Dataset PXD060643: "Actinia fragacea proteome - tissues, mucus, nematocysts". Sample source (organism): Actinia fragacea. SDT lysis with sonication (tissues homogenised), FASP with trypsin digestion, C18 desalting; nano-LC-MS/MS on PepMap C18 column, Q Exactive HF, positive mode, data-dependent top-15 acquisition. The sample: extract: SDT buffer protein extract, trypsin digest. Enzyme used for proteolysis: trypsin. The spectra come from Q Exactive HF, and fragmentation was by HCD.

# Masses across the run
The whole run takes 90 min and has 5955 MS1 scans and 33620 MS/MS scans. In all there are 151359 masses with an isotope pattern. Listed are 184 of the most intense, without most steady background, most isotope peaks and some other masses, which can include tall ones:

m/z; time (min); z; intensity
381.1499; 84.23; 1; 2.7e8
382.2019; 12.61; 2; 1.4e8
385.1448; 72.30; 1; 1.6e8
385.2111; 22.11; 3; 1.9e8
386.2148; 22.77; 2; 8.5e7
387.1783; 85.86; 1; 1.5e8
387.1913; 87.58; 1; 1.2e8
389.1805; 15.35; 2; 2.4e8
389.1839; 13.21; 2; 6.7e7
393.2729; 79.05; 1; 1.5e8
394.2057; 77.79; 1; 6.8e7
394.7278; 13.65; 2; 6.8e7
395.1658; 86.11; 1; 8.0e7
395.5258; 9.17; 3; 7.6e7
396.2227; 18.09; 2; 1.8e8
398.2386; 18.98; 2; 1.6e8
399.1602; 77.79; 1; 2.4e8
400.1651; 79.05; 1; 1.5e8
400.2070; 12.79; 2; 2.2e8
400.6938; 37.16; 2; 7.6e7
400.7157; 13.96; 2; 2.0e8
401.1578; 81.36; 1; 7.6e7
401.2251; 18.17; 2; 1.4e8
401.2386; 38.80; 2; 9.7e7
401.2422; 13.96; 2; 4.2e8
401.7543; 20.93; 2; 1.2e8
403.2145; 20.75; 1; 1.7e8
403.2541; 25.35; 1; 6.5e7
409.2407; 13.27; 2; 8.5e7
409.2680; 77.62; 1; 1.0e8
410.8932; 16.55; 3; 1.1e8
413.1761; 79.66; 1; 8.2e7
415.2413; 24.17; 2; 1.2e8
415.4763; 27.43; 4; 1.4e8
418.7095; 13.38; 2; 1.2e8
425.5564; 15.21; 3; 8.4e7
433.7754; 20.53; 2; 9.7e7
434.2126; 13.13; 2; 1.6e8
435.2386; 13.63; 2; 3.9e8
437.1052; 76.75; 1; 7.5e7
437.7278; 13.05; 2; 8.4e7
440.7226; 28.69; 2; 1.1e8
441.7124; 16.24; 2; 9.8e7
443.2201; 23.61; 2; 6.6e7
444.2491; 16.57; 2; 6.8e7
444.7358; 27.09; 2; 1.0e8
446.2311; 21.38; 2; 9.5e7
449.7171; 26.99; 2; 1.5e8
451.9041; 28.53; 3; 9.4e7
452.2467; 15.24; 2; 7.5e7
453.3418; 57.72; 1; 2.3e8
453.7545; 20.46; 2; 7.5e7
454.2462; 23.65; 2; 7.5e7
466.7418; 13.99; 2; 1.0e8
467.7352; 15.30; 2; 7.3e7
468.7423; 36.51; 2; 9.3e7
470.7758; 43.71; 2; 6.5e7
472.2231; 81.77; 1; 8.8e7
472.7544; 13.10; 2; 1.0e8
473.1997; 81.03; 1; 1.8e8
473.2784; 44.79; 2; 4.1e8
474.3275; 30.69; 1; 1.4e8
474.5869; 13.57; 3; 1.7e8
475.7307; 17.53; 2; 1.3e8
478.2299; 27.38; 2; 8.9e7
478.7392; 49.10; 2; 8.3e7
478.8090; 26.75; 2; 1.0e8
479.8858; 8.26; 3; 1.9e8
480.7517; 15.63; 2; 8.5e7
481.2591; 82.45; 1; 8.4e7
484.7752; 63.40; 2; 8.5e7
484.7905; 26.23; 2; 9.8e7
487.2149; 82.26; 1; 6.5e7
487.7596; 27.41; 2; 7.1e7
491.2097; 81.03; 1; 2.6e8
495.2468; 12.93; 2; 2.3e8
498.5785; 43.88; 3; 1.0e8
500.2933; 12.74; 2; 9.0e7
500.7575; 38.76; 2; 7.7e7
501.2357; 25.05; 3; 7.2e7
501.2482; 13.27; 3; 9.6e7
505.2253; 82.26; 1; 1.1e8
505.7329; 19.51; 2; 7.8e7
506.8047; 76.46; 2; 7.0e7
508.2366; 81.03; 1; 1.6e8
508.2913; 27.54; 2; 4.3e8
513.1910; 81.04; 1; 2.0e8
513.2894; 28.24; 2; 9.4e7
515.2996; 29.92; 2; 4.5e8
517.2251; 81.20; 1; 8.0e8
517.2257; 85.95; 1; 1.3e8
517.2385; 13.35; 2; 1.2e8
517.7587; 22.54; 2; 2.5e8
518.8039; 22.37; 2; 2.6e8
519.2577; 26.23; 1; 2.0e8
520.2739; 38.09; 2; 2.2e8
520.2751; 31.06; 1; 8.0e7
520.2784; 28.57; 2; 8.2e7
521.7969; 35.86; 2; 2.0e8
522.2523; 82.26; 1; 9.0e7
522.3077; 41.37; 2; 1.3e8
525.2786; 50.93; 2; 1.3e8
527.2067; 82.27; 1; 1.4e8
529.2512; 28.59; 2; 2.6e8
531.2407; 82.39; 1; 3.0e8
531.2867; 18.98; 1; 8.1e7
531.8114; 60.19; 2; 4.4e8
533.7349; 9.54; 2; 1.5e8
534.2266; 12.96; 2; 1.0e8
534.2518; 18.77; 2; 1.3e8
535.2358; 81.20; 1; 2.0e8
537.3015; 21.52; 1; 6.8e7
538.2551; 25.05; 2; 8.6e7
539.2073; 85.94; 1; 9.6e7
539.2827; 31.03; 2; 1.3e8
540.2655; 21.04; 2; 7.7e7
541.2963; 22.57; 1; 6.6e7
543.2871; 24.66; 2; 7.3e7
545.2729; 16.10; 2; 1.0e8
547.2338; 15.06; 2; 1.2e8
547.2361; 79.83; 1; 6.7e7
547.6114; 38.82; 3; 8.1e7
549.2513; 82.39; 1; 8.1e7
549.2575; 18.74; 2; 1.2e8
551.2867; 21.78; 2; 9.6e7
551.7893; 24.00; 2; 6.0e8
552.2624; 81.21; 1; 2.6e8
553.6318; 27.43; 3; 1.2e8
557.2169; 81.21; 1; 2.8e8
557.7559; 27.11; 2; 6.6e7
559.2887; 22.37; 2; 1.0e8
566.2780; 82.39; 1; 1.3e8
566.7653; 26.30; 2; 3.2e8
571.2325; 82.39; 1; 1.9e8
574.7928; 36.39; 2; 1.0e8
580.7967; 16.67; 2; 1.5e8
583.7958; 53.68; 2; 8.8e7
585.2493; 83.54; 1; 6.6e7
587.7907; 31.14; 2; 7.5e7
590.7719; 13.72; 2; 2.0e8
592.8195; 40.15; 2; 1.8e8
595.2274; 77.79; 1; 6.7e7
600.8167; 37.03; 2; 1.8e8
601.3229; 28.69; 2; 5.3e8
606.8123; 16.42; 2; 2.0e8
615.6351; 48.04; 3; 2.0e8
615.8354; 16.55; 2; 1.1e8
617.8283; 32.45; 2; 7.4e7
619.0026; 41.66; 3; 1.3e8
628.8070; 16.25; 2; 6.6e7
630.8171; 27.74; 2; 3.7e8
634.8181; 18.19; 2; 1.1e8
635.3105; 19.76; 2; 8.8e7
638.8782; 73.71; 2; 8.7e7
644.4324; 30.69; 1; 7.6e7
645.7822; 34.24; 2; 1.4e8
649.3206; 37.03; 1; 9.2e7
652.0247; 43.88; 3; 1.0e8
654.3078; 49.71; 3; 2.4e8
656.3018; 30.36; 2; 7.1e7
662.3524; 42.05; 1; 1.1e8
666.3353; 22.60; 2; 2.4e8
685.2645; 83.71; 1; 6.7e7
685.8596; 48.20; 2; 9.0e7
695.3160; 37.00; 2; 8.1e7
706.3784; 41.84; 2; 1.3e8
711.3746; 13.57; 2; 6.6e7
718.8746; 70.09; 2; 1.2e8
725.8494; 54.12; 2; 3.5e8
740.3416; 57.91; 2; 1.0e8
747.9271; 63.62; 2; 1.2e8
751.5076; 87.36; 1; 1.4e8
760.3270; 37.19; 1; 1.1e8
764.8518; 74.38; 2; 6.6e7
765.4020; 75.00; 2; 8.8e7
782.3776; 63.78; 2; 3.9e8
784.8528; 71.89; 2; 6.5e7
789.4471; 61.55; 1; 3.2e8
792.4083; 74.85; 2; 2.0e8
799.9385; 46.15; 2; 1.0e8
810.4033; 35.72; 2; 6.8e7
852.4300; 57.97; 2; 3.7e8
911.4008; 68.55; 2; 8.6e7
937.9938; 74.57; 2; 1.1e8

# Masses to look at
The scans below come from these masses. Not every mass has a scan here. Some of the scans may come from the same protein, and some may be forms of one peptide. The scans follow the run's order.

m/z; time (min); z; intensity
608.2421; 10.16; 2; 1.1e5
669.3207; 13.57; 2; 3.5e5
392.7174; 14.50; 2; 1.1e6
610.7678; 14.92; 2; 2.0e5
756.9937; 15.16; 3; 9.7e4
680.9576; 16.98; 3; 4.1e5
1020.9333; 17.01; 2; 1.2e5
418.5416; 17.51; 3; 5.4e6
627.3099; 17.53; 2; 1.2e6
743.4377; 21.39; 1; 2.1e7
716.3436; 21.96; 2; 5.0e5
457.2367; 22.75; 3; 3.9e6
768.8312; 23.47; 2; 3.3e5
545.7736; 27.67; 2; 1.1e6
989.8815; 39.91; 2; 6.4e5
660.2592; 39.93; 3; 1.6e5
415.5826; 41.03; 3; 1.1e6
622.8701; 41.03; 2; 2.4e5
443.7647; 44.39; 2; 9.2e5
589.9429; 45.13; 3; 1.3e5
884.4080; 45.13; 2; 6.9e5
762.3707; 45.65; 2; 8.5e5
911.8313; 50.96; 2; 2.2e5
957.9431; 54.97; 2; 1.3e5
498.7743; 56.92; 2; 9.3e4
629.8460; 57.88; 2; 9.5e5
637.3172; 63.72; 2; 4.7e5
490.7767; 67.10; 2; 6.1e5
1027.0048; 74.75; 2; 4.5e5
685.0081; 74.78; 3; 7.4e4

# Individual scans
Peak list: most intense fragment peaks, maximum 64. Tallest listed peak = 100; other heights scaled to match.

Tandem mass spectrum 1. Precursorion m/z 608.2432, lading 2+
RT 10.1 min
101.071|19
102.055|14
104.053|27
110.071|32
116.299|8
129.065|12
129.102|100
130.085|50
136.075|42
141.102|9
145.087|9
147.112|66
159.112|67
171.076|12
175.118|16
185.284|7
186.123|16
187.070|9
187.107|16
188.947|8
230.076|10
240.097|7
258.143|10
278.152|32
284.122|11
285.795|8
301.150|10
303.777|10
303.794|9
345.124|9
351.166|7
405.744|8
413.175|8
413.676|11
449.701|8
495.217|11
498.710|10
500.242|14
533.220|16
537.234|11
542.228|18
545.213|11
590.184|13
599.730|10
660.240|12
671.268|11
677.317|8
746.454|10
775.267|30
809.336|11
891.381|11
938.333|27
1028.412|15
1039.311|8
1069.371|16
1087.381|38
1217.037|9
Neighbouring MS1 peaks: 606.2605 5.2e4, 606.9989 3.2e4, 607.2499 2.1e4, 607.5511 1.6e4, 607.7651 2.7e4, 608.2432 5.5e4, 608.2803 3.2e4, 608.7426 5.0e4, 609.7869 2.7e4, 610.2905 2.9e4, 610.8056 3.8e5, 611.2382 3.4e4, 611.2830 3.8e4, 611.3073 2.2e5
Fragment ions: y1+ +K at 147.112; y2+ +M at 278.152; y5+ +DDY at 671.268; y9+ at 1087.381; b2+ +KG at 186.123; b3+ +D at 301.150; b5+ +ED at 545.213; b6+ +D at 660.240; b7+ +D at 775.267; b8+ +Y at 938.333; b9+ +M at 1069.371; y1-H2O+ at 129.102; y1-NH3+ at 130.085; b3-NH3+ at 284.122; precursor-NH3++ at 599.730; E immonium at 102.055; M immonium at 104.053; Y immonium at 136.075
ID: KGDEDDDYMK
Probability correct: 0.99
Close rivals: none found

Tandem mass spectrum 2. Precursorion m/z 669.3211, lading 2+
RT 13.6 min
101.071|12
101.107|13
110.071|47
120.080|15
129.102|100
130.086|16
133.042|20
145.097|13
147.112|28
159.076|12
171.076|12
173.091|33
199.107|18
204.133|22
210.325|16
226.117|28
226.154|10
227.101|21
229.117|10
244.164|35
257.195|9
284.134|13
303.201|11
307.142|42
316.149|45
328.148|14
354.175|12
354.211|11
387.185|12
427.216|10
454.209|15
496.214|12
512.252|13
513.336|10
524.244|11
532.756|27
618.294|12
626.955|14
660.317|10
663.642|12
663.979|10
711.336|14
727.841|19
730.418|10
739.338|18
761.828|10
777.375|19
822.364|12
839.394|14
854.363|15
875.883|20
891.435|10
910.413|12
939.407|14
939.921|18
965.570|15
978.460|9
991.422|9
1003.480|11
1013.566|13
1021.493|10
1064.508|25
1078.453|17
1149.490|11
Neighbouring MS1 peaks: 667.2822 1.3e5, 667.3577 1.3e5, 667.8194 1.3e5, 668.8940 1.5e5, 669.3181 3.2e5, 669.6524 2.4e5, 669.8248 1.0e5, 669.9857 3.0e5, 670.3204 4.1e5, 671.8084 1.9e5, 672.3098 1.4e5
Fragment ions: y2+ +HQ at 284.134; y4+ +EV at 512.252; y6+ +AQ at 711.336; y7+ +Q at 839.394; y9+ +PQ at 1064.508; y9++ at 532.756; b2+ +TA at 173.091; y7-NH3+ at 822.364; y9-NH3++ at 524.244; a2+ at 145.097; precursor-H2O++ at 660.317; internal PQQ at 354.175; Q immonium at 101.071; H immonium at 110.071
ID: TATPQQAQEVHQ
Probability correct: 0.99
Close rivals: none found

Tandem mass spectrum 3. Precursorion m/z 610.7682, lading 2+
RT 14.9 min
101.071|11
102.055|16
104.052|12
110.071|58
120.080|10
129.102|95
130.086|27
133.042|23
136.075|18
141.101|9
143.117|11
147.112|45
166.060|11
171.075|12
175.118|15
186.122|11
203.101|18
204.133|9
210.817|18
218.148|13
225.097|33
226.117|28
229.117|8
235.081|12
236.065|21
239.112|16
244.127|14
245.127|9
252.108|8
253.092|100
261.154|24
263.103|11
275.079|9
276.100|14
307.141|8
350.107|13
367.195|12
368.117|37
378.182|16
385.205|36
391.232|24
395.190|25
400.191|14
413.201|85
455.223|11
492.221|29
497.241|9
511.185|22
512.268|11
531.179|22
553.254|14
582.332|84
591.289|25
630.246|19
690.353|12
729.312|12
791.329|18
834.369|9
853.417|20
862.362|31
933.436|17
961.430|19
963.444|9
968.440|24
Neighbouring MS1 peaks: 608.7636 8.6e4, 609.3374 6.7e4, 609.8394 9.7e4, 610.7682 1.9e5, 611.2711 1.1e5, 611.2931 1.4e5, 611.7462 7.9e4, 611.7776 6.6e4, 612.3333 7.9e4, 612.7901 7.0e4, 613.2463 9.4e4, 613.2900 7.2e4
Fragment ions: y1+ +K at 147.112; y2+ +A at 218.148; y3+ +C[Carbamidomethyl] at 378.182; y4+ +N at 492.221; y5+ +V at 591.289; y6+ +V at 690.353; y7+ +Y at 853.417; y8+ +D at 968.440; y9++ +H at 553.254; b2+ +DH at 253.092; b3+ +D at 368.117; b4+ +Y at 531.179; b5+ +V at 630.246; b6+ +V at 729.312; y1-H2O+ at 129.102; y1-NH3+ at 130.086; b2-H2O+ at 235.081; b3-H2O+ at 350.107; a2+ at 225.097; H immonium at 110.071; C(cam) immonium at 133.042; Y immonium at 136.075
ID: DHDYVVNC[Carbamidomethyl]AK
Probability correct: 0.99
Close rivals: none found

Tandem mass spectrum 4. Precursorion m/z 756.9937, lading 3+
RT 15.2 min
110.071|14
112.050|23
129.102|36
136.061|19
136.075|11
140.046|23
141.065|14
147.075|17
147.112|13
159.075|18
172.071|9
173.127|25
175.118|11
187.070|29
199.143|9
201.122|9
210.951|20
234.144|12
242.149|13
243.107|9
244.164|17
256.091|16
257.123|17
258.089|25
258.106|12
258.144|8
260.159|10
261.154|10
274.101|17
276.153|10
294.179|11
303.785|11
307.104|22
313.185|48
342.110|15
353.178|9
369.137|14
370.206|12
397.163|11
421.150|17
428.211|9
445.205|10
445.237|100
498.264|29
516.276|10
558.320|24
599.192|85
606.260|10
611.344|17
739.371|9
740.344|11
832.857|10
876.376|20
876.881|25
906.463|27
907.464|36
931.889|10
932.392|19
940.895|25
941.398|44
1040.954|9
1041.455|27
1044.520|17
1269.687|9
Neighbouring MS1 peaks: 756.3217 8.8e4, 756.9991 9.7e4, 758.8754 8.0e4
Fragment ions: y1+ +K at 147.112; y2+ +S at 234.144; y14++ at 832.857; y15++ +S at 876.376; y16++ +E at 940.895; y18++ +SI at 1040.954; b2+ +GE at 187.070; b3+ +S at 274.101; y1-H2O+ at 129.102; y16-H2O++ at 931.889; b3-H2O+ at 256.091; a2+ at 159.075; y15++ isotope at 876.881; y16-H2O++ isotope at 932.392; y16++ isotope at 941.398; y18++ isotope at 1041.455
ID: GESIESSEGEKEEQQEQESK as its M+2 isotope
Probability correct: 0.90
Close rivals: none found

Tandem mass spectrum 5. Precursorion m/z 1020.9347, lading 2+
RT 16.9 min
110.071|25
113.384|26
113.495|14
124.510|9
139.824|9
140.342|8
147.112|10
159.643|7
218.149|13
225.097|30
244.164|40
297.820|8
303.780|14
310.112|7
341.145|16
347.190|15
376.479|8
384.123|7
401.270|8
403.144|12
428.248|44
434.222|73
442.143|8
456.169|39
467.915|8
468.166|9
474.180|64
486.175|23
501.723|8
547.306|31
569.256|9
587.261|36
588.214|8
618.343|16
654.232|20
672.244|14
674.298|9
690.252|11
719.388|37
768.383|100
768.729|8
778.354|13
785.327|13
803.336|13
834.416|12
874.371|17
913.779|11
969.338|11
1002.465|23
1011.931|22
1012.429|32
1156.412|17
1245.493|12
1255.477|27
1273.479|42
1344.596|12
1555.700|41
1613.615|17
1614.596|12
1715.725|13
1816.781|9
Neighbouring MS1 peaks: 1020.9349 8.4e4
Fragment ions: y1+ +K at 147.112; y2+ +P at 244.164; y4+ +PS at 428.248; y7+ +PNE at 768.383; y12+ at 1344.596; y14+ +PN at 1555.700; y14++ at 778.354; y15+ +C[Carbamidomethyl] at 1715.725; y16+ +T at 1816.781; b2+ +HS at 225.097; b4+ +TC[Carbamidomethyl] at 486.175; b11+ at 1273.479; b14+ +PNE at 1613.615; b4-H2O+ at 468.166; b10-H2O+ at 1156.412; b11-H2O+ at 1255.477; a11+ at 1245.493; precursor-H2O++ at 1011.931; precursor-NH3++ at 1012.429; internal PNE at 341.145; H immonium at 110.071
ID: HSTC[Carbamidomethyl]PNC[Carbamidomethyl]ETSVPNEPSPK
Probability correct: 0.90
Close rivals: none found

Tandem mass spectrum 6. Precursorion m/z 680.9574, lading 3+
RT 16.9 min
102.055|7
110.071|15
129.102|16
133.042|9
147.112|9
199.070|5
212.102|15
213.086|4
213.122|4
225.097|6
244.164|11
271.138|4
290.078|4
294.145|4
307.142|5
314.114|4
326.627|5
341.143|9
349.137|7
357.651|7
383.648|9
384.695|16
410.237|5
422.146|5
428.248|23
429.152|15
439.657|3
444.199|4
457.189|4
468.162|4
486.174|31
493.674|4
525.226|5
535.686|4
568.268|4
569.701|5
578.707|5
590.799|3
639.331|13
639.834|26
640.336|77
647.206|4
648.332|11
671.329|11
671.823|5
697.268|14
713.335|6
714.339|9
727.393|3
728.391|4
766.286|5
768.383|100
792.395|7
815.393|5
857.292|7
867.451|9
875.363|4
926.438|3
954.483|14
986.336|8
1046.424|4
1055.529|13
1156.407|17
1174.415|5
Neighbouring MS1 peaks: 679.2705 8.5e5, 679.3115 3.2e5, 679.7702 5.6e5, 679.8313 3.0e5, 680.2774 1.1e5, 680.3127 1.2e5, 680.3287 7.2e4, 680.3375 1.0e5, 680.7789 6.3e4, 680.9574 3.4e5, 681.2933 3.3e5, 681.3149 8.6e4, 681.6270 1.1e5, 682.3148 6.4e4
Same neutral mass as scan 5, in a different charge state and at about the same time. Recurring here: scan 5's b2+, b4+, y1+, y2+, y4+ and y7+.
Fragment ions: y1+ +K at 147.112; y2+ +P at 244.164; y4+ +PS at 428.248; y6+ +NE at 671.329; y7+ +P at 768.383; y7++ at 384.695; y8+ +V at 867.451; y9+ +S at 954.483; y10+ +T at 1055.529; b2+ +HS at 225.097; b4+ +TC[Carbamidomethyl] at 486.174; b6+ +PN at 697.268; b6++ at 349.137; b7+ +C[Carbamidomethyl] at 857.292; b7++ at 429.152; b8+ +E at 986.336; b8++ at 493.674; b10+ +TS at 1174.415; y1-H2O+ at 129.102; y4-H2O+ at 410.237; b4-H2O+ at 468.162; b9-NH3++ at 535.686; b10-H2O+ at 1156.407; b10-H2O++ at 578.707; internal PN at 212.102; internal C[Carbamidomethyl]E at 290.078; internal PNE at 341.143; internal PNEPS at 525.226; E immonium at 102.055; H immonium at 110.071; C(cam) immonium at 133.042
ID: HSTC[Carbamidomethyl]PNC[Carbamidomethyl]ETSVPNEPSPK
Probability correct: 0.90
Close rivals: none found

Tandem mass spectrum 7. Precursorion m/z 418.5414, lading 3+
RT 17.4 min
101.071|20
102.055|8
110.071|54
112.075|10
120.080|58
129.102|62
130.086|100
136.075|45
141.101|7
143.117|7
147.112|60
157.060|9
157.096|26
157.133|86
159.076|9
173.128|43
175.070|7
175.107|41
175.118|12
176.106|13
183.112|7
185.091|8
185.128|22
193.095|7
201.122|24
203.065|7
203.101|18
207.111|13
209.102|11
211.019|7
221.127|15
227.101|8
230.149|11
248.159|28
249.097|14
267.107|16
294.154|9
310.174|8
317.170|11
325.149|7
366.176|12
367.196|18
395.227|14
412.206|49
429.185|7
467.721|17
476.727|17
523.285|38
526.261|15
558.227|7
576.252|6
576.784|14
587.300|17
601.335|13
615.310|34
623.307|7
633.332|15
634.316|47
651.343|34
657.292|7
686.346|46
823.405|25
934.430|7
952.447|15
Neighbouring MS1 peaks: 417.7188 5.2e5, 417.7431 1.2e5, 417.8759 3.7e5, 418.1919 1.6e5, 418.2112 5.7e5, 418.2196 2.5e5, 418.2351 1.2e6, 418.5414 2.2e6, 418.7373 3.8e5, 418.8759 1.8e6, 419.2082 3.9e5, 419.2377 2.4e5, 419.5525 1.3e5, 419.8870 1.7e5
Fragment ions: y1+ +K at 147.112; y2+ +T at 248.159; y3+ +F at 395.227; y5+ +GY at 615.310; y6+ +A at 686.346; y7+ +H at 823.405; y7++ at 412.206; y8+ +E at 952.447; y8++ at 476.727; y9++ +V at 526.261; y10++ +T at 576.784; b2+ +TT at 203.101; y1-H2O+ at 129.102; y1-NH3+ at 130.086; y2-H2O+ at 230.149; y8-H2O+ at 934.430; y8-H2O++ at 467.721; b2-H2O+ at 185.091; a2+ at 175.107; internal TV-CO at 173.128; internal TV-H2O at 183.112; internal TV at 201.122; internal HA at 209.102; internal EH-H2O at 249.097; internal EH at 267.107; internal VEH at 366.176; internal HAGY at 429.185; E immonium at 102.055; H immonium at 110.071; F immonium at 120.080; Y immonium at 136.075
ID: TTVEHAGYFTK
Probability correct: 0.99
Close rivals: none found

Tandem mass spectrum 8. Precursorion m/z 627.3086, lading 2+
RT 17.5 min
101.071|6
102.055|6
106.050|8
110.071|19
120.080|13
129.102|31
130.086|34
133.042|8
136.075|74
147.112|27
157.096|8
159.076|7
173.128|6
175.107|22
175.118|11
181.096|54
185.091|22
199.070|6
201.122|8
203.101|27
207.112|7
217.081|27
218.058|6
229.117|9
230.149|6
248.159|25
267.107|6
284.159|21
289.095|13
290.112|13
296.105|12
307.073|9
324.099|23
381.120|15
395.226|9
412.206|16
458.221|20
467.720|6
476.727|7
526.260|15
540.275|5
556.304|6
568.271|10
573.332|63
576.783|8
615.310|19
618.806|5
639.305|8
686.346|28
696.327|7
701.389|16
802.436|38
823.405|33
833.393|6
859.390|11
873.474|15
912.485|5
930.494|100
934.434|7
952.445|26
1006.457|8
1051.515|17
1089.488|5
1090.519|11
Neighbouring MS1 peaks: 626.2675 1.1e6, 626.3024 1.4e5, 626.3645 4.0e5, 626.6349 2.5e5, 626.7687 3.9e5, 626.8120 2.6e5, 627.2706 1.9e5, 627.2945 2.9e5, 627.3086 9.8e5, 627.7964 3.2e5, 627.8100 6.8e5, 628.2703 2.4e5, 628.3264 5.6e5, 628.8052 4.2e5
Same neutral mass as scan 7, in a different charge state and at about the same time. Recurring here: scan 7's y5+, y6+, y7+, y7++, y8+, y8++, y9++ and y10++.
Fragment ions: y1+ +K at 147.112; y2+ +T at 248.159; y3+ +F at 395.226; y5+ +GY at 615.310; y6+ +A at 686.346; y7+ +H at 823.405; y7++ at 412.206; y8+ +E at 952.445; y8++ at 476.727; y9+ +V at 1051.515; y9++ at 526.260; y10++ +T at 576.783; b2+ +TT at 203.101; b5+ +VEH at 568.271; b6+ +A at 639.305; b7+ +G at 696.327; b8+ +Y at 859.390; b9+ +F at 1006.457; y1-H2O+ at 129.102; y1-NH3+ at 130.086; y2-H2O+ at 230.149; y4-H2O+ at 540.275; y8-H2O+ at 934.434; y8-H2O++ at 467.720; b2-H2O+ at 185.091; b3-H2O+ at 284.159; b10-H2O+ at 1089.488; a2+ at 175.107; internal TV-CO at 173.128; internal TV at 201.122; internal VE at 229.117; internal EH at 267.107; E immonium at 102.055; H immonium at 110.071; F immonium at 120.080; Y immonium at 136.075
ID: TTVEHAGYFTK
Probability correct: 0.99
Close rivals: none found

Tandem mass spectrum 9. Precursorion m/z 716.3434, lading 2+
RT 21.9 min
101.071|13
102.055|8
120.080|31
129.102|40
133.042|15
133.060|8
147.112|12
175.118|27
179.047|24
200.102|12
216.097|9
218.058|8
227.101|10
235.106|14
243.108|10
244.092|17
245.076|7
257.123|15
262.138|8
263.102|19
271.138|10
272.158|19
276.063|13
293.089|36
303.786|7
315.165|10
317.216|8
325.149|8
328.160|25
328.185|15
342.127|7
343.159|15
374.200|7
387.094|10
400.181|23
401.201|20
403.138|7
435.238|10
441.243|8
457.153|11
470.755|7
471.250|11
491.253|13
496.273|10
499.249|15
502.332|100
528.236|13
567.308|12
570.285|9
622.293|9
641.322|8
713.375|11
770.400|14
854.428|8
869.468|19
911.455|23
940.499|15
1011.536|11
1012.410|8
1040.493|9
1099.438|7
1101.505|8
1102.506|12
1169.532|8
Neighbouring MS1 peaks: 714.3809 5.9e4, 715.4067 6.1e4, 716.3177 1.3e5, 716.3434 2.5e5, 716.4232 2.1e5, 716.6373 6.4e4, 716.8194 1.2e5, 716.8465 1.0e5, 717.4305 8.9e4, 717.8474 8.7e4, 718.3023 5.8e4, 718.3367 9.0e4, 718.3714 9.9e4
Fragment ions: y1+ +C[Carbamidomethyl] at 179.047; y2+ +N at 293.089; b4+ at 374.200; b5+ +P at 471.250; b7+ +EI at 713.375; b8+ +G at 770.400; b9+ +V at 869.468; b9++ at 435.238; b10+ +A at 940.499; b10++ at 470.755; b11+ +A at 1011.536; y2-NH3+ at 276.063; y3-H2O+ at 403.138; Q immonium at 101.071; E immonium at 102.055; C(cam) immonium at 133.042
ID: SSAKPEIGVAAQNC[Carbamidomethyl]
Probability correct: 0.99
Close rivals: none found

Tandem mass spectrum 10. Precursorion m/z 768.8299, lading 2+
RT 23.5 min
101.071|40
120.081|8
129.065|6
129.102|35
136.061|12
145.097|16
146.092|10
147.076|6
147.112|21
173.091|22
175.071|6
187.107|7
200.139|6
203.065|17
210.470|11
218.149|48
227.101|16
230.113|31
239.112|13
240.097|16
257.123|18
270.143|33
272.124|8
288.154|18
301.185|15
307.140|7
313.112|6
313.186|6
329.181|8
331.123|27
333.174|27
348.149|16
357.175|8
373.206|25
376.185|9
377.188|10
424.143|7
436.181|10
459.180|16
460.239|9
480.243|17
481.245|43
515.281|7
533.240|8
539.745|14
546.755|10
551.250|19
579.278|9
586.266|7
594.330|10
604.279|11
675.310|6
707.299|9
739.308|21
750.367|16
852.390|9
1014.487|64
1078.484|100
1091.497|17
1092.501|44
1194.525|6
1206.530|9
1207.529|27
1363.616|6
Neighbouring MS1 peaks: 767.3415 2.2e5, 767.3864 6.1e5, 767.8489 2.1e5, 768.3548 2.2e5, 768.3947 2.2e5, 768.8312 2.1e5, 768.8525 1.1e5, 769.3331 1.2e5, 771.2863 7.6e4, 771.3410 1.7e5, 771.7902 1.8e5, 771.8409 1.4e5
Fragment ions: y1+ +K at 147.112; y5+ at 579.278; y6+ +C[Carbamidomethyl] at 739.308; y7+ +I at 852.390; y9+ +PE at 1078.484; y9++ at 539.745; b2+ +SD at 203.065; b3+ +Q at 331.123; b4+ +Q at 459.180; y1-H2O+ at 129.102; y3-NH3+ at 376.185; y5-CH4SO+ at 515.281; y6-CH4SO+ at 675.310; y9-CH4SO+ at 1014.487; b3-H2O+ at 313.112; a2+ at 175.071; Q immonium at 101.071
ID: SDQQPEIC[Carbamidomethyl]GEM[Oxidation]VK
Probability correct: 0.90
Close rivals: none found

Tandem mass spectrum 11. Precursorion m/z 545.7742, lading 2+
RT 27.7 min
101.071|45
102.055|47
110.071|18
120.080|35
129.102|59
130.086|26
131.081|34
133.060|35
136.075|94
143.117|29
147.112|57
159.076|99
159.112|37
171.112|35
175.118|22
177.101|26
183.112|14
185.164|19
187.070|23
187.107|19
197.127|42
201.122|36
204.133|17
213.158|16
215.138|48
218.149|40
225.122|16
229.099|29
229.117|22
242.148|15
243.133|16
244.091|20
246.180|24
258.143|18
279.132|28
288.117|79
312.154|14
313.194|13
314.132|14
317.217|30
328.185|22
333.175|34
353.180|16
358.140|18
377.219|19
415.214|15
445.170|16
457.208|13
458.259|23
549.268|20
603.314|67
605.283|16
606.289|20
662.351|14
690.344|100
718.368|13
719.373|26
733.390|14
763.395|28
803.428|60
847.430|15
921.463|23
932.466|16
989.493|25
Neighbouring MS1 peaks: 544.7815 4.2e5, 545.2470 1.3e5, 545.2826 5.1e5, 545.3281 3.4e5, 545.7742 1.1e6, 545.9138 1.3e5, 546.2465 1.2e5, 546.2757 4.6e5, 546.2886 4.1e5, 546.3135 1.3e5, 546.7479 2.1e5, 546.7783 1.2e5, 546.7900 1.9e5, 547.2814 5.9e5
Fragment ions: y1+ +K at 147.112; y2+ +V at 246.180; y3+ +M at 377.219; y5+ +PE at 603.314; y6+ +S at 690.344; y7+ +I at 803.428; y8+ +E at 932.466; y9+ +G at 989.493; b2+ +TG at 159.076; b3+ +E at 288.117; y1-H2O+ at 129.102; y1-NH3+ at 130.086; a2+ at 131.081; internal SPE at 314.132; internal PEM at 358.140; internal SPEM at 445.170; internal PEMV at 457.208; E immonium at 102.055
ID: TGEISPEMVK
Probability correct: 0.99
Close rivals: none found

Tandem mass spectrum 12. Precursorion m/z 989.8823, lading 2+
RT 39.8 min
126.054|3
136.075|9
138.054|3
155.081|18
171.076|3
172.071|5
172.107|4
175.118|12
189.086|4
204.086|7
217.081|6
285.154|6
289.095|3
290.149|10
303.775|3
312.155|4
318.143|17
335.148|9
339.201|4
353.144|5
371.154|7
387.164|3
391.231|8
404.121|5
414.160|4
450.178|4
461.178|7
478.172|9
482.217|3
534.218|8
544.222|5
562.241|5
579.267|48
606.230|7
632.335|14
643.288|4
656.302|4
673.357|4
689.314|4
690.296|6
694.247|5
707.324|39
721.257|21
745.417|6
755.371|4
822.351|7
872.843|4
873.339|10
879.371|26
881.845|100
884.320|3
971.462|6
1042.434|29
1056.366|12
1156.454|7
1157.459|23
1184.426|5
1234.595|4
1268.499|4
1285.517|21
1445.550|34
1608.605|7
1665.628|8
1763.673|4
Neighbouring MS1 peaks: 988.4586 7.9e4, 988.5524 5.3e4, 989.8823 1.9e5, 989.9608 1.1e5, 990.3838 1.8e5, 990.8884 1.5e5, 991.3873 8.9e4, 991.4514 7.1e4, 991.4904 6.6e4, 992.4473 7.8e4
Fragment ions: y1+ +R at 175.118; y2+ +C[Carbamidomethyl] at 335.148; y3+ +F at 482.217; y4+ +P at 579.267; y5+ +Q at 707.324; y6+ +D at 822.351; y7+ +G at 879.371; y8+ +Y at 1042.434; y9+ +D at 1157.459; y10+ +Q at 1285.517; y11+ +C[Carbamidomethyl] at 1445.550; y12+ +Y at 1608.605; y13+ +G at 1665.628; y14++ +P at 881.845; b2+ +TD at 217.081; b4+ +PG at 371.154; b5+ +Y at 534.218; b6+ +C[Carbamidomethyl] at 694.247; y4-NH3+ at 562.241; y5-NH3+ at 690.296; y10-NH3+ at 1268.499; y14-H2O++ at 872.843; y14-NH3++ at 873.339; b4-H2O+ at 353.144; a2+ at 189.086; internal PG at 155.081; internal C[Carbamidomethyl]Q at 289.095; internal PGY at 318.143; internal C[Carbamidomethyl]QD at 404.121; internal PGYC[Carbamidomethyl] at 478.172; internal PGYC[Carbamidomethyl]Q at 606.230; internal PGYC[Carbamidomethyl]QD at 721.257; Y immonium at 136.075
ID: TDPGYC[Carbamidomethyl]QDYGDQPFC[Carbamidomethyl]R
Probability correct: 0.99
Close rivals: none found

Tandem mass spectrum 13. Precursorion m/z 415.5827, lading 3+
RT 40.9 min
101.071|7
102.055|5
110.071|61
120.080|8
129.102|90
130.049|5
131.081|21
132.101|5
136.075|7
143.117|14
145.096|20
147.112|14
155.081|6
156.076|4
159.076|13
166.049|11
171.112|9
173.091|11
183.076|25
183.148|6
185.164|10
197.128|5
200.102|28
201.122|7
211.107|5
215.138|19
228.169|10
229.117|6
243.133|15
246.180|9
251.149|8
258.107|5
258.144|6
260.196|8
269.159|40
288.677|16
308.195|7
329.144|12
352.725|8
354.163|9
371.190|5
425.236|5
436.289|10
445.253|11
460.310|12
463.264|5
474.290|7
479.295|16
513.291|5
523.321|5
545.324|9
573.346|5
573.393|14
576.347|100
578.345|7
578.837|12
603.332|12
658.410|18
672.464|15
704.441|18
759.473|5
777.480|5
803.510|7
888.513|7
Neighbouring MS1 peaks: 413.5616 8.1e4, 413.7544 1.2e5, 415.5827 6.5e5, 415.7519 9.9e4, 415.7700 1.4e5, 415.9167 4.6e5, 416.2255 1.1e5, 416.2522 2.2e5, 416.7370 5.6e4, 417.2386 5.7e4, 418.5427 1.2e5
Fragment ions: y1+ +L at 132.101; y2+ +H at 269.159; y4+ +PI at 479.295; y5+ +P at 576.347; y5++ at 288.677; y6+ +K at 704.441; y6++ at 352.725; y7+ +V at 803.510; y9++ +EL at 523.321; b2+ +AQ at 200.102; b3+ +E at 329.144; y2-H2O+ at 251.149; y10-H2O++ at 578.345; y10-NH3++ at 578.837; b2-NH3+ at 183.076; internal EL-CO at 215.138; internal VK at 228.169; internal EL at 243.133; internal QE at 258.107; internal PPI at 308.195; internal QEL at 371.190; internal KPPI at 436.289; internal PPIH at 445.253; Q immonium at 101.071; E immonium at 102.055; H immonium at 110.071
ID: AQELVKPPIHL
Probability correct: 0.99
Close rivals: none found

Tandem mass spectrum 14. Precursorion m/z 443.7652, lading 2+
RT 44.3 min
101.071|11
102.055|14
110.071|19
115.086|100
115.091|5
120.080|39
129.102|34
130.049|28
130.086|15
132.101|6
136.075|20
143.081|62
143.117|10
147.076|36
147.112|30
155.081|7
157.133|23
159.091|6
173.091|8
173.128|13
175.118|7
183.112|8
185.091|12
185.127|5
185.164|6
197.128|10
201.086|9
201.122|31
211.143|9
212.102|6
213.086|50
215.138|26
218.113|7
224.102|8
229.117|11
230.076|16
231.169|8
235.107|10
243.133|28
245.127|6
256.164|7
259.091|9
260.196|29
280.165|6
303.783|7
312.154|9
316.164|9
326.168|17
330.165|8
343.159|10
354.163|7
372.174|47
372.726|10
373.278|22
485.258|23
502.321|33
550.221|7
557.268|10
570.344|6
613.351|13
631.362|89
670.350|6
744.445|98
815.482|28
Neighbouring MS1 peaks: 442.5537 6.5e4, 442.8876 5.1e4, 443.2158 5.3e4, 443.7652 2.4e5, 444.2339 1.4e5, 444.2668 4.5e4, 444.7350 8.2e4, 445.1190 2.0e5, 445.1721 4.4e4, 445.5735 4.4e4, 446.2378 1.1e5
Fragment ions: y1+ +K at 147.112; y2+ +L at 260.196; y3+ +L at 373.278; y4+ +E at 502.321; y5+ +E at 631.362; y6+ +L at 744.445; y6++ at 372.726; y7+ +A at 815.482; b2+ +AA at 143.081; b3+ +L at 256.164; y1-H2O+ at 129.102; y1-NH3+ at 130.086; y5-H2O+ at 613.351; a2+ at 115.086; internal AL-CO at 157.133; internal AL at 185.127; internal LE-CO at 215.138; internal LE at 243.133; internal EE at 259.091; internal LEE-H2O at 354.163; internal LEE at 372.174; internal LEEL at 485.258; E immonium at 102.055
ID: AALEELLK
Probability correct: 0.99
Close rivals: none found

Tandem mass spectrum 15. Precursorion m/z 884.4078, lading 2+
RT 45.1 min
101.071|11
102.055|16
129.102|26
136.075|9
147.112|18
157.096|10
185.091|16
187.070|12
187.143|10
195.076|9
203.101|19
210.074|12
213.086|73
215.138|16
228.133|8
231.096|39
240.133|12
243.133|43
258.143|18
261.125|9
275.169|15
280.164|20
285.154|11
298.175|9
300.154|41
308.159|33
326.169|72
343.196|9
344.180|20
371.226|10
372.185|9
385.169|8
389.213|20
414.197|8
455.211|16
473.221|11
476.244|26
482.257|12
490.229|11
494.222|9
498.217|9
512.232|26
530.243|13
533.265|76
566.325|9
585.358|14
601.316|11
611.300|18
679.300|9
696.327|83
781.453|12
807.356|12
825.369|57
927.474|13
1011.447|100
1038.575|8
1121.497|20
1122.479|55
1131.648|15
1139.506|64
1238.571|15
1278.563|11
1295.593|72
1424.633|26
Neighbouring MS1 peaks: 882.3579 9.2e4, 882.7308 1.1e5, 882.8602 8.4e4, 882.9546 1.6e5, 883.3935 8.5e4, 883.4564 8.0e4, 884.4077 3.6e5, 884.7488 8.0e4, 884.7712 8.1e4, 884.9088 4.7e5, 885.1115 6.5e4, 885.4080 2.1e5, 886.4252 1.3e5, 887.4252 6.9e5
Fragment ions: y1+ +K at 147.112; y2+ +Q at 275.169; y3+ +N at 389.213; y4+ +S at 476.244; y5+ +G at 533.265; y6+ +Y at 696.327; y7+ +E at 825.369; y8+ +W at 1011.447; y9+ +Q at 1139.506; y10+ +V at 1238.571; y11+ +G at 1295.593; y12+ +E at 1424.633; b2+ +ET at 231.096; b3+ +L at 344.180; b4+ +E at 473.221; b5+ +G at 530.243; y1-H2O+ at 129.102; y2-NH3+ at 258.143; y3-NH3+ at 372.185; y6-NH3+ at 679.300; y7-H2O+ at 807.356; y9-H2O+ at 1121.497; y9-NH3+ at 1122.479; y11-NH3+ at 1278.563; b2-H2O+ at 213.086; b3-H2O+ at 326.169; b4-H2O+ at 455.211; b5-H2O+ at 512.232; b6-H2O+ at 611.300; a1+ at 102.055; a2+ at 203.101; internal GV at 157.096; internal EG at 187.070; internal TL-CO at 187.143; internal TL at 215.138; internal VQ at 228.133; internal LE at 243.133; internal GVQ at 285.154; internal LEG at 300.154; internal EGVQ at 414.197; Q immonium at 101.071; Y immonium at 136.075
ID: ETLEGVQWEYGSNQK
Probability correct: 0.99
Close rivals: none found

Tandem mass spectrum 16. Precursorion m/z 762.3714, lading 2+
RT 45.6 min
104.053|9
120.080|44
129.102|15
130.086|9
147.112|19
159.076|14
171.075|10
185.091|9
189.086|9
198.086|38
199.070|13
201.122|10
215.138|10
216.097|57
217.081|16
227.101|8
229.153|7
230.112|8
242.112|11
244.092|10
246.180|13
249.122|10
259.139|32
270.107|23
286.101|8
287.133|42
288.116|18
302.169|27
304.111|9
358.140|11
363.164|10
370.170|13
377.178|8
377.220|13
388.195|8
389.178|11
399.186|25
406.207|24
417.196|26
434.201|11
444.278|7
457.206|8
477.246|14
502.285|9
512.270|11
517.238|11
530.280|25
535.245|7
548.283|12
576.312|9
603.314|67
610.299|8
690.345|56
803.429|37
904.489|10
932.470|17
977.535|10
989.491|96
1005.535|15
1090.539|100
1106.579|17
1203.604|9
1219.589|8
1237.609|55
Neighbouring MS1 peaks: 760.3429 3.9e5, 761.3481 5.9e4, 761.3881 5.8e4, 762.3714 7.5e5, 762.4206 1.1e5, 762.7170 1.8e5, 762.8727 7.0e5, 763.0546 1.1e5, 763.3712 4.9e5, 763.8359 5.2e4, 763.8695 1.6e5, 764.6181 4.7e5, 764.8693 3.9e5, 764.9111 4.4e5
Compared with scan 11, the neutral mass is about 433.19 Da heavier. Shared peaks include that scan's y1+, y2+, y3+, y5+, y6+, y7+, y8+ and y9+.
Fragment ions: y1+ +K at 147.112; y2+ +V at 246.180; y3+ +M at 377.220; y5+ +PE at 603.314; y6+ +S at 690.345; y7+ +I at 803.429; y8+ +E at 932.470; y9+ +G at 989.491; y10+ +T at 1090.539; y11+ +F at 1237.609; b2+ +AS at 159.076; b3+ +G at 216.097; b4+ +A at 287.133; b5+ +F at 434.201; b6+ +T at 535.245; y1-H2O+ at 129.102; y1-NH3+ at 130.086; y2-NH3+ at 229.153; y11-H2O+ at 1219.589; y11-H2O++ at 610.299; b3-H2O+ at 198.086; b6-H2O+ at 517.238; a4+ at 259.139; a5+ at 406.207; internal SP at 185.091; internal IS at 201.122; internal PE at 227.101; internal FT at 249.122; internal TGE-H2O at 270.107; internal TGE at 288.116; internal PEM at 358.140; internal SGAF at 363.164; internal GAFT at 377.178; internal PEMV at 457.206; M immonium at 104.053; F immonium at 120.080
ID: ASGAFTGEISPEMVK
Probability correct: 0.99
Close rivals: none found

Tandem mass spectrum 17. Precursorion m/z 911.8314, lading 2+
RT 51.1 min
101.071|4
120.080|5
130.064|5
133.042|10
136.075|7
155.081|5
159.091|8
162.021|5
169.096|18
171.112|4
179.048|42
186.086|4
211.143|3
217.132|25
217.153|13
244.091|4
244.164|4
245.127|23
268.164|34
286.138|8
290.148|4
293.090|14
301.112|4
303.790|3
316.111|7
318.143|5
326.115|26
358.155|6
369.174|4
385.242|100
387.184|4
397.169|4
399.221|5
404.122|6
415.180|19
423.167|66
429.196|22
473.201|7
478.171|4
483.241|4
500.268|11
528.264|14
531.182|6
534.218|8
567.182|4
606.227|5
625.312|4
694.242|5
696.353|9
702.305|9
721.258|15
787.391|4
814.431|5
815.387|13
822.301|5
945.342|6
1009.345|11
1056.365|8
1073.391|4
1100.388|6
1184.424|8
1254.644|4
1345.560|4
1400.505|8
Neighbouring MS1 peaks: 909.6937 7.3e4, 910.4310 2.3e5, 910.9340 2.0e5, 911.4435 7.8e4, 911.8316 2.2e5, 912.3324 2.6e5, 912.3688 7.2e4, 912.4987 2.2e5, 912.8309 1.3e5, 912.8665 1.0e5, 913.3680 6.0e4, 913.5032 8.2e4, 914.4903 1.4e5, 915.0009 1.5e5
Against scan 12, the neutral mass is about 156.10 Da lighter. Recurring here: scan 12's b5+ and b6+. Shifted by that mass: that scan's y2+ to 179.048 (y1+ here), y3+ to 326.115 (y2+ here), y4+ to 423.167 (y3+ here).
Fragment ions: y1+ +C[Carbamidomethyl] at 179.048; y2+ +F at 326.115; y3+ +P at 423.167; b5+ at 534.218; b6+ +C[Carbamidomethyl] at 694.242; b7+ +Q at 822.301; b9+ +DY at 1100.388; b12+ +GDQ at 1400.505; a3+ at 286.138; internal GDQ at 301.112; internal PGY at 318.143; internal C[Carbamidomethyl]QD at 404.122; internal PGYC[Carbamidomethyl] at 478.171; internal YC[Carbamidomethyl]QD at 567.182; internal PGYC[Carbamidomethyl]Q at 606.227; internal PGYC[Carbamidomethyl]QD at 721.258; Q immonium at 101.071; F immonium at 120.080; C(cam) immonium at 133.042; Y immonium at 136.075
ID: TDPGYC[Carbamidomethyl]QDYGDQPFC[Carbamidomethyl]
Probability correct: 0.99
Close rivals: none found

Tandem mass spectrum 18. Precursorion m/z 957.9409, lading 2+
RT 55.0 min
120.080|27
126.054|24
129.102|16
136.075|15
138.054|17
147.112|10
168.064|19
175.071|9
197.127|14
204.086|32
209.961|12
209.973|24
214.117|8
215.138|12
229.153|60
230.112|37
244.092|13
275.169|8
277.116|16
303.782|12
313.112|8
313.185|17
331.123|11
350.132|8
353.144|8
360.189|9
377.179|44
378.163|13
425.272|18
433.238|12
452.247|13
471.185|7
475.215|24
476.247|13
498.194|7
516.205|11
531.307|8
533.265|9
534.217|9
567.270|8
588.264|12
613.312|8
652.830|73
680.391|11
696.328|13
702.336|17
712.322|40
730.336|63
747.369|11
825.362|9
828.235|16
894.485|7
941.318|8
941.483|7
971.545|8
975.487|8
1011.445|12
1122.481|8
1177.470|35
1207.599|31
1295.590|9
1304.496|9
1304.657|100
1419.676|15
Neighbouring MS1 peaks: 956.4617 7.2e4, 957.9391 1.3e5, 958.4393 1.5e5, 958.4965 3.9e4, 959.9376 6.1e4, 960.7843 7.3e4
Compared with scan 15, this peptide measures about 147.07 Da heavier. Shared peaks include that scan's y1+, y2+, y4+, y5+, y6+, y7+, y8+ and y11+. Shifted by that mass: that scan's b2+ to 378.163 (b3+ here).
Fragment ions: y1+ +K at 147.112; y2+ +Q at 275.169; y4+ +SN at 476.247; y5+ +G at 533.265; y6+ +Y at 696.328; y7+ +E at 825.362; y8+ +W at 1011.445; y11+ +GVQ at 1295.590; b2+ +FE at 277.116; b3+ +T at 378.163; y1-H2O+ at 129.102; y9-NH3+ at 1122.481; F immonium at 120.080; Y immonium at 136.075
ID: FETLEGVQWEYGSNQK
Probability correct: 0.90
Close rivals: none found

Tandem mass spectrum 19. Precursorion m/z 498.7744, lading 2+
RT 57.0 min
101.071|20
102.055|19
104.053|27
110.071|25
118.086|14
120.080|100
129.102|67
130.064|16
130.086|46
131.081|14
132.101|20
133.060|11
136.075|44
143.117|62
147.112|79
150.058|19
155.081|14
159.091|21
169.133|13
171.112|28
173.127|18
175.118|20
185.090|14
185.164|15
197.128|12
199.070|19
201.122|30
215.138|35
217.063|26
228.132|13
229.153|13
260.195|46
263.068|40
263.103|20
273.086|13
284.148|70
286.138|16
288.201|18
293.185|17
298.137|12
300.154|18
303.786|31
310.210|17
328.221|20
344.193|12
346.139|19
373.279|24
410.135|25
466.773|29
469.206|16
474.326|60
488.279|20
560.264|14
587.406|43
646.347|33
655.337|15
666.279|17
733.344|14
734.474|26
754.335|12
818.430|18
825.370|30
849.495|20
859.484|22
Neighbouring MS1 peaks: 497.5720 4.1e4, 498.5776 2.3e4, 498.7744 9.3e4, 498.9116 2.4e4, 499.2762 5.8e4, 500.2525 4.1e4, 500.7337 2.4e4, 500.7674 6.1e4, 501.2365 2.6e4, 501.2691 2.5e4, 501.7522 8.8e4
Fragment ions: y1+ +K at 147.112; y2+ +L at 260.195; y3+ +L at 373.279; y4+ +T at 474.326; y5+ +I at 587.406; y6+ +F at 734.474; y7+ +D at 849.495; b2+ +M[Oxidation]D at 263.068; b3+ +F at 410.135; y1-H2O+ at 129.102; y1-NH3+ at 130.086; y4-NH3++ at 229.153; b2-CH4SO+ at 199.070; b3-CH4SO+ at 346.139; b5-CH4SO+ at 560.264; precursor-CH4SO++ at 466.773; internal ITL-H2O at 310.210; internal ITL at 328.221; M immonium at 104.053; F immonium at 120.080
ID: M[Oxidation]DFITLLK
Probability correct: 0.99
Close rivals: none found

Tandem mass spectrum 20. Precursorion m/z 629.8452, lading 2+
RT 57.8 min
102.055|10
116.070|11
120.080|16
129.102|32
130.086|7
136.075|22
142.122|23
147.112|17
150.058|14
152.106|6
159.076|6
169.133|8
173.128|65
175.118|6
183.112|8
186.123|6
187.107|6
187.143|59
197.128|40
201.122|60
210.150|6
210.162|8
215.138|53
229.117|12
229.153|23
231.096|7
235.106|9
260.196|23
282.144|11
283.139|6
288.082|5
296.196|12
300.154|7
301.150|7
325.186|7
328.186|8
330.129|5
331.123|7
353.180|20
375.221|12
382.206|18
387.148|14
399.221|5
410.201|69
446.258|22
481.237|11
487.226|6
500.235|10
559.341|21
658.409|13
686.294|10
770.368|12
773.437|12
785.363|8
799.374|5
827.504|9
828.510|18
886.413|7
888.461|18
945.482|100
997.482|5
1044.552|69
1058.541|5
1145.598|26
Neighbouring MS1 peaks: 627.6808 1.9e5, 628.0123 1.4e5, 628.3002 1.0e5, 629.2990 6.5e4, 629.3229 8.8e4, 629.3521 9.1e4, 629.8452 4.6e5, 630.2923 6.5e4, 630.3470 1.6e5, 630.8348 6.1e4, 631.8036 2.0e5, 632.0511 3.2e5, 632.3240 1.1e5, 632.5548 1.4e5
Fragment ions: y1+ +K at 147.112; y2+ +L at 260.196; y3+ +D at 375.221; y4+ +A at 446.258; y5+ +L at 559.341; y6+ +V at 658.409; y7+ +D at 773.437; y8+ +D at 888.461; y9+ +G at 945.482; y10+ +V at 1044.552; y11+ +T at 1145.598; b2+ +IT at 215.138; y1-H2O+ at 129.102; y1-NH3+ at 130.086; b2-H2O+ at 197.128; b3-H2O+ at 296.196; a2+ at 187.143; internal TV-CO at 173.128; internal TV-H2O at 183.112; internal TV at 201.122; internal DL at 229.117; internal GDD at 288.082; internal LAD at 300.154; internal DVL at 328.186; internal DDV at 330.129; internal VGDD at 387.148; internal DVLA at 399.221
ID: ITVGDDVLADLK
Probability correct: 0.99
Close rivals: none found

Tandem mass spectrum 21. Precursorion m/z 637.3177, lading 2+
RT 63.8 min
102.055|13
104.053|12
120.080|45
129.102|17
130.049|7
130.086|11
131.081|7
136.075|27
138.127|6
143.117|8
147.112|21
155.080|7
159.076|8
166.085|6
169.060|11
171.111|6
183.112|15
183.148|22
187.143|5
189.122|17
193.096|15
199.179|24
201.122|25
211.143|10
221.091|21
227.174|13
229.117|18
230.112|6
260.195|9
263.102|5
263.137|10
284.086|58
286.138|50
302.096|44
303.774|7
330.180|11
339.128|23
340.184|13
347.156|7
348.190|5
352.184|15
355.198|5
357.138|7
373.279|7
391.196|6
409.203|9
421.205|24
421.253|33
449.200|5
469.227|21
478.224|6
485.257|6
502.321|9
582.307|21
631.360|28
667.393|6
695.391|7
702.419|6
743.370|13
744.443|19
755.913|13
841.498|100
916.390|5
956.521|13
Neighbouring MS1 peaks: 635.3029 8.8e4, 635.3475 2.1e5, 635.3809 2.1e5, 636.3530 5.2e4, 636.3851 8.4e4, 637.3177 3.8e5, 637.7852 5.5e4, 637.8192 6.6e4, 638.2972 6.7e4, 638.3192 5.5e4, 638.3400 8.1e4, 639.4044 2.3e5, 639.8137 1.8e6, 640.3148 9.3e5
Fragment ions: y1+ +K at 147.112; y2+ +L at 260.195; y3+ +L at 373.279; y4+ +E at 502.321; y5+ +E at 631.360; y6+ +I at 744.443; y7+ +P at 841.498; y7++ at 421.253; b3+ +EGD at 302.096; y1-H2O+ at 129.102; y1-NH3+ at 130.086; b2-H2O+ at 169.060; b3-H2O+ at 284.086; a1+ at 102.055; a2+ at 159.076; internal PIE at 340.184; internal PIEE at 469.227; internal IEEL at 485.257; internal PIEEL at 582.307; internal PIEELL at 695.391; M immonium at 104.053
ID: EGDMPIEELLK
Probability correct: 0.99
Close rivals: none found

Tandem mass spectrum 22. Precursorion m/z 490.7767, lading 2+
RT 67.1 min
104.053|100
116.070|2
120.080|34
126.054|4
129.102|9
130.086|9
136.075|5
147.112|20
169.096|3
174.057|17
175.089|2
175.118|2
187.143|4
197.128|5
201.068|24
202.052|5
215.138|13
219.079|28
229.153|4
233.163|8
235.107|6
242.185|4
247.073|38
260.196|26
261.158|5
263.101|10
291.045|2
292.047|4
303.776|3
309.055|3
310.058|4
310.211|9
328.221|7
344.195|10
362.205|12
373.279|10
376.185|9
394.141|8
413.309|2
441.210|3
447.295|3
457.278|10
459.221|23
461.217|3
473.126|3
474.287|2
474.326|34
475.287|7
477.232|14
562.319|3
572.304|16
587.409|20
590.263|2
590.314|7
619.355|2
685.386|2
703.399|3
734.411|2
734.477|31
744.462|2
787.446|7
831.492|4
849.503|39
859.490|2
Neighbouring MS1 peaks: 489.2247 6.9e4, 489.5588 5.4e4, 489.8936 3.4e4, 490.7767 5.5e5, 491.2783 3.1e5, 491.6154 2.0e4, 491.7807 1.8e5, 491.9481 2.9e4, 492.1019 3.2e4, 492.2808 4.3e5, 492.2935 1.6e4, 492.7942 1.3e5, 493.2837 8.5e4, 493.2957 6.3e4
Relative to scan 19, this peptide measures about 16.00 Da lighter. The peaks in common include that scan's y1+, y2+, y3+, y4+, y5+, y6+ and y7+. Shifted by that mass: that scan's b2+ to 247.073, b3+ to 394.141.
Fragment ions: y1+ +K at 147.112; y2+ +L at 260.196; y3+ +L at 373.279; y4+ +T at 474.326; y5+ +I at 587.409; y6+ +F at 734.477; y7+ +D at 849.503; b2+ +MD at 247.073; b3+ +F at 394.141; y1-H2O+ at 129.102; y1-NH3+ at 130.086; y2-H2O+ at 242.185; y4-NH3++ at 229.153; y7-H2O+ at 831.492; b5-H2O+ at 590.263; a2+ at 219.079; internal IT-CO at 187.143; internal IT-H2O at 197.128; internal IT at 215.138; internal FI-CO at 233.163; internal DF-CO at 235.107; internal FI at 261.158; internal DF at 263.101; internal ITL-H2O at 310.211; internal ITL at 328.221; internal FIT-H2O at 344.195; internal FIT at 362.205; internal DFI at 376.185; internal FITL at 475.287; internal DFIT at 477.232; M immonium at 104.053; F immonium at 120.080
ID: MDFITLLK
Probability correct: 0.99
Close rivals: none found

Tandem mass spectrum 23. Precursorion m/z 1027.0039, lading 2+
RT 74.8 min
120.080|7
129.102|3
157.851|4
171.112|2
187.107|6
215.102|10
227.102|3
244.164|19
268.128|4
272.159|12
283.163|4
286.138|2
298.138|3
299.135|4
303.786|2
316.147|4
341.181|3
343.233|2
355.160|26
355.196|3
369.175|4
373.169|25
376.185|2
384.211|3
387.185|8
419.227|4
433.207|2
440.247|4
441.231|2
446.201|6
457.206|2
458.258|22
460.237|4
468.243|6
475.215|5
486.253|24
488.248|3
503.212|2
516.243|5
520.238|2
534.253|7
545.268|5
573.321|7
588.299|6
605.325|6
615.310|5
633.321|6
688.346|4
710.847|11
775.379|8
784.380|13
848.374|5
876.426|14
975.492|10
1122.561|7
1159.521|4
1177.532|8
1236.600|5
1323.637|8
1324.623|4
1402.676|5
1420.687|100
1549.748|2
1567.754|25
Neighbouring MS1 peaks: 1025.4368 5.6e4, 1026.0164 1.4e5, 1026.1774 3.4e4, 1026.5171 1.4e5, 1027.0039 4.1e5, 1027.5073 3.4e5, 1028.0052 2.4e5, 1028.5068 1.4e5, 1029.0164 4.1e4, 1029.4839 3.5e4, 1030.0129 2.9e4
Fragment ions: y2+ +PK at 244.164; y4+ +SE at 460.237; y5+ +L at 573.321; y6+ +D at 688.346; y7+ +S at 775.379; y8+ +T at 876.426; y9+ +V at 975.492; y9++ at 488.248; y10+ +F at 1122.561; y11+ +N at 1236.600; y12+ +S at 1323.637; y13+ +P at 1420.687; y13++ at 710.847; y14+ +F at 1567.754; y14++ at 784.380; b2+ +DV at 215.102; b3+ +T at 316.147; b4+ +G at 373.169; b5+ +L at 486.253; b6+ +F at 633.321; y1-H2O+ at 129.102; y3-H2O+ at 355.196; y13-H2O+ at 1402.676; y14-H2O+ at 1549.748; b3-H2O+ at 298.138; b4-H2O+ at 355.160; b5-H2O+ at 468.243; b6-H2O+ at 615.310; a2+ at 187.107; a5+ at 458.258; a6+ at 605.325; internal GL at 171.112; internal EP at 227.102; internal TGL at 272.159; internal PSN at 299.135; internal TGLF at 419.227; internal FPSN at 446.201; internal PSNFV at 545.268; F immonium at 120.080
ID: DVTGLFPSNFVTSDLSEPK
Probability correct: 0.99
Close rivals: none found

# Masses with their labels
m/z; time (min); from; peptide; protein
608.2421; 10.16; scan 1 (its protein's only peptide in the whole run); KGDEDDDYMK; Catenin beta-like (A0A6P8I2I0) (rests on one peptide)
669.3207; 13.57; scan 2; TATPQQAQEVHQ; Triosephosphate isomerase (A0A6P8IS64)
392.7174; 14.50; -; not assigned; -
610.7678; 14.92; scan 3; DHDYVVNC[Carbamidomethyl]AK; Protein HTATIP2 (A0A6P8HP99)
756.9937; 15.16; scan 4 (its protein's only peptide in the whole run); GESIESSEGEKEEQQEQESK as its M+2 isotope; Cilia- and flagella-associated protein 44 (A0A6P8HPX1) (rests on one peptide)
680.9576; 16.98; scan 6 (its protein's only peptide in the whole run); HSTC[Carbamidomethyl]PNC[Carbamidomethyl]ETSVPNEPSPK; LOW QUALITY PROTEIN: sodium/hydrogen exchanger 10-like (A0A6P8H7G4) (rests on one peptide)
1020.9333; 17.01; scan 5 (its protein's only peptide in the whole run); HSTC[Carbamidomethyl]PNC[Carbamidomethyl]ETSVPNEPSPK; LOW QUALITY PROTEIN: sodium/hydrogen exchanger 10-like (A0A6P8H7G4) (rests on one peptide)
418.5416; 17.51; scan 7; TTVEHAGYFTK; Uncharacterized protein LOC116298266 (A0A6P8I4W3)
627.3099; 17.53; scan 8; TTVEHAGYFTK; Uncharacterized protein LOC116298266 (A0A6P8I4W3)
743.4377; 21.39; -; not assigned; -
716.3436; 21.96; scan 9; SSAKPEIGVAAQNC[Carbamidomethyl]; Triosephosphate isomerase (A0A6P8IS64)
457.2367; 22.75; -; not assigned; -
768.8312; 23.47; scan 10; SDQQPEIC[Carbamidomethyl]GEM[Oxidation]VK; Uncharacterized protein LOC116297886 (A0A6P8I2N1)
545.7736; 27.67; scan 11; TGEISPEMVK; Triosephosphate isomerase (A0A6P8IS64)
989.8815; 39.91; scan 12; TDPGYC[Carbamidomethyl]QDYGDQPFC[Carbamidomethyl]R; Uncharacterized protein LOC116297886 (A0A6P8I2N1)
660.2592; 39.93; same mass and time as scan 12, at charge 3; TDPGYC[Carbamidomethyl]QDYGDQPFC[Carbamidomethyl]R; Uncharacterized protein LOC116297886 (A0A6P8I2N1)
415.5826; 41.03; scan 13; AQELVKPPIHL; Oligomycin sensitivity conferral protein (A0A6P8IVB4)
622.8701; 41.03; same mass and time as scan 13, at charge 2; AQELVKPPIHL; Oligomycin sensitivity conferral protein (A0A6P8IVB4)
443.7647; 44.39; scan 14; AALEELLK; Oligomycin sensitivity conferral protein (A0A6P8IVB4)
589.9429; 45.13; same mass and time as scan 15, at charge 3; ETLEGVQWEYGSNQK; Epoxide hydrolase 1-like (A0A6P8IZD5)
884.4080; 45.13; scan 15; ETLEGVQWEYGSNQK; Epoxide hydrolase 1-like (A0A6P8IZD5)
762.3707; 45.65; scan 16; ASGAFTGEISPEMVK; Triosephosphate isomerase (A0A6P8IS64)
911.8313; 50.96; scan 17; TDPGYC[Carbamidomethyl]QDYGDQPFC[Carbamidomethyl]; Uncharacterized protein LOC116297886 (A0A6P8I2N1)
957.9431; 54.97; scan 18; FETLEGVQWEYGSNQK; Epoxide hydrolase 1-like (A0A6P8IZD5)
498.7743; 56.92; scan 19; M[Oxidation]DFITLLK; Uncharacterized protein LOC116288165 isoform X1 (A0A6P8HDY0)
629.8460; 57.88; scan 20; ITVGDDVLADLK; Epoxide hydrolase 1-like (A0A6P8IZD5)
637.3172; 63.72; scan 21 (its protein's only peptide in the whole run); EGDMPIEELLK; Helicase domino-like isoform X1 (A0A6P8HXI5) (rests on one peptide)
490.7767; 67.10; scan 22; MDFITLLK; Uncharacterized protein LOC116288165 isoform X1 (A0A6P8HDY0)
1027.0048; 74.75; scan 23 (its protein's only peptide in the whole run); DVTGLFPSNFVTSDLSEPK; Signal transducing adapter molecule 1-like (A0A6P8ICA8) (rests on one peptide)
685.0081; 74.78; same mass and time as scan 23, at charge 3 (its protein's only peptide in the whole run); DVTGLFPSNFVTSDLSEPK; Signal transducing adapter molecule 1-like (A0A6P8ICA8) (rests on one peptide)

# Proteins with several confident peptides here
- Scans 2, 9, 11 and 16: 4 peptides of Triosephosphate isomerase (LOC116304410, A0A6P8IS64, Actinia tenebrosa). These scans cover residues 52-65, 69-83 and 174-185 of its 247 residues.
- Scans 10, 12 and 17: 3 peptides of Uncharacterized protein LOC116297886 (LOC116297886, A0A6P8I2N1, Actinia tenebrosa). These scans cover residues 49-77 of its 144 residues.
- Scans 13 and 14: 2 peptides of Oligomycin sensitivity conferral protein (LOC116305289, A0A6P8IVB4, Actinia tenebrosa). These scans cover residues 30-40 and 97-104 of its 220 residues.
- Scans 15, 18 and 20: 3 peptides of Epoxide hydrolase 1-like (LOC116306879, A0A6P8IZD5, Actinia tenebrosa). These scans cover residues 311-322 and 331-346 of its 695 residues.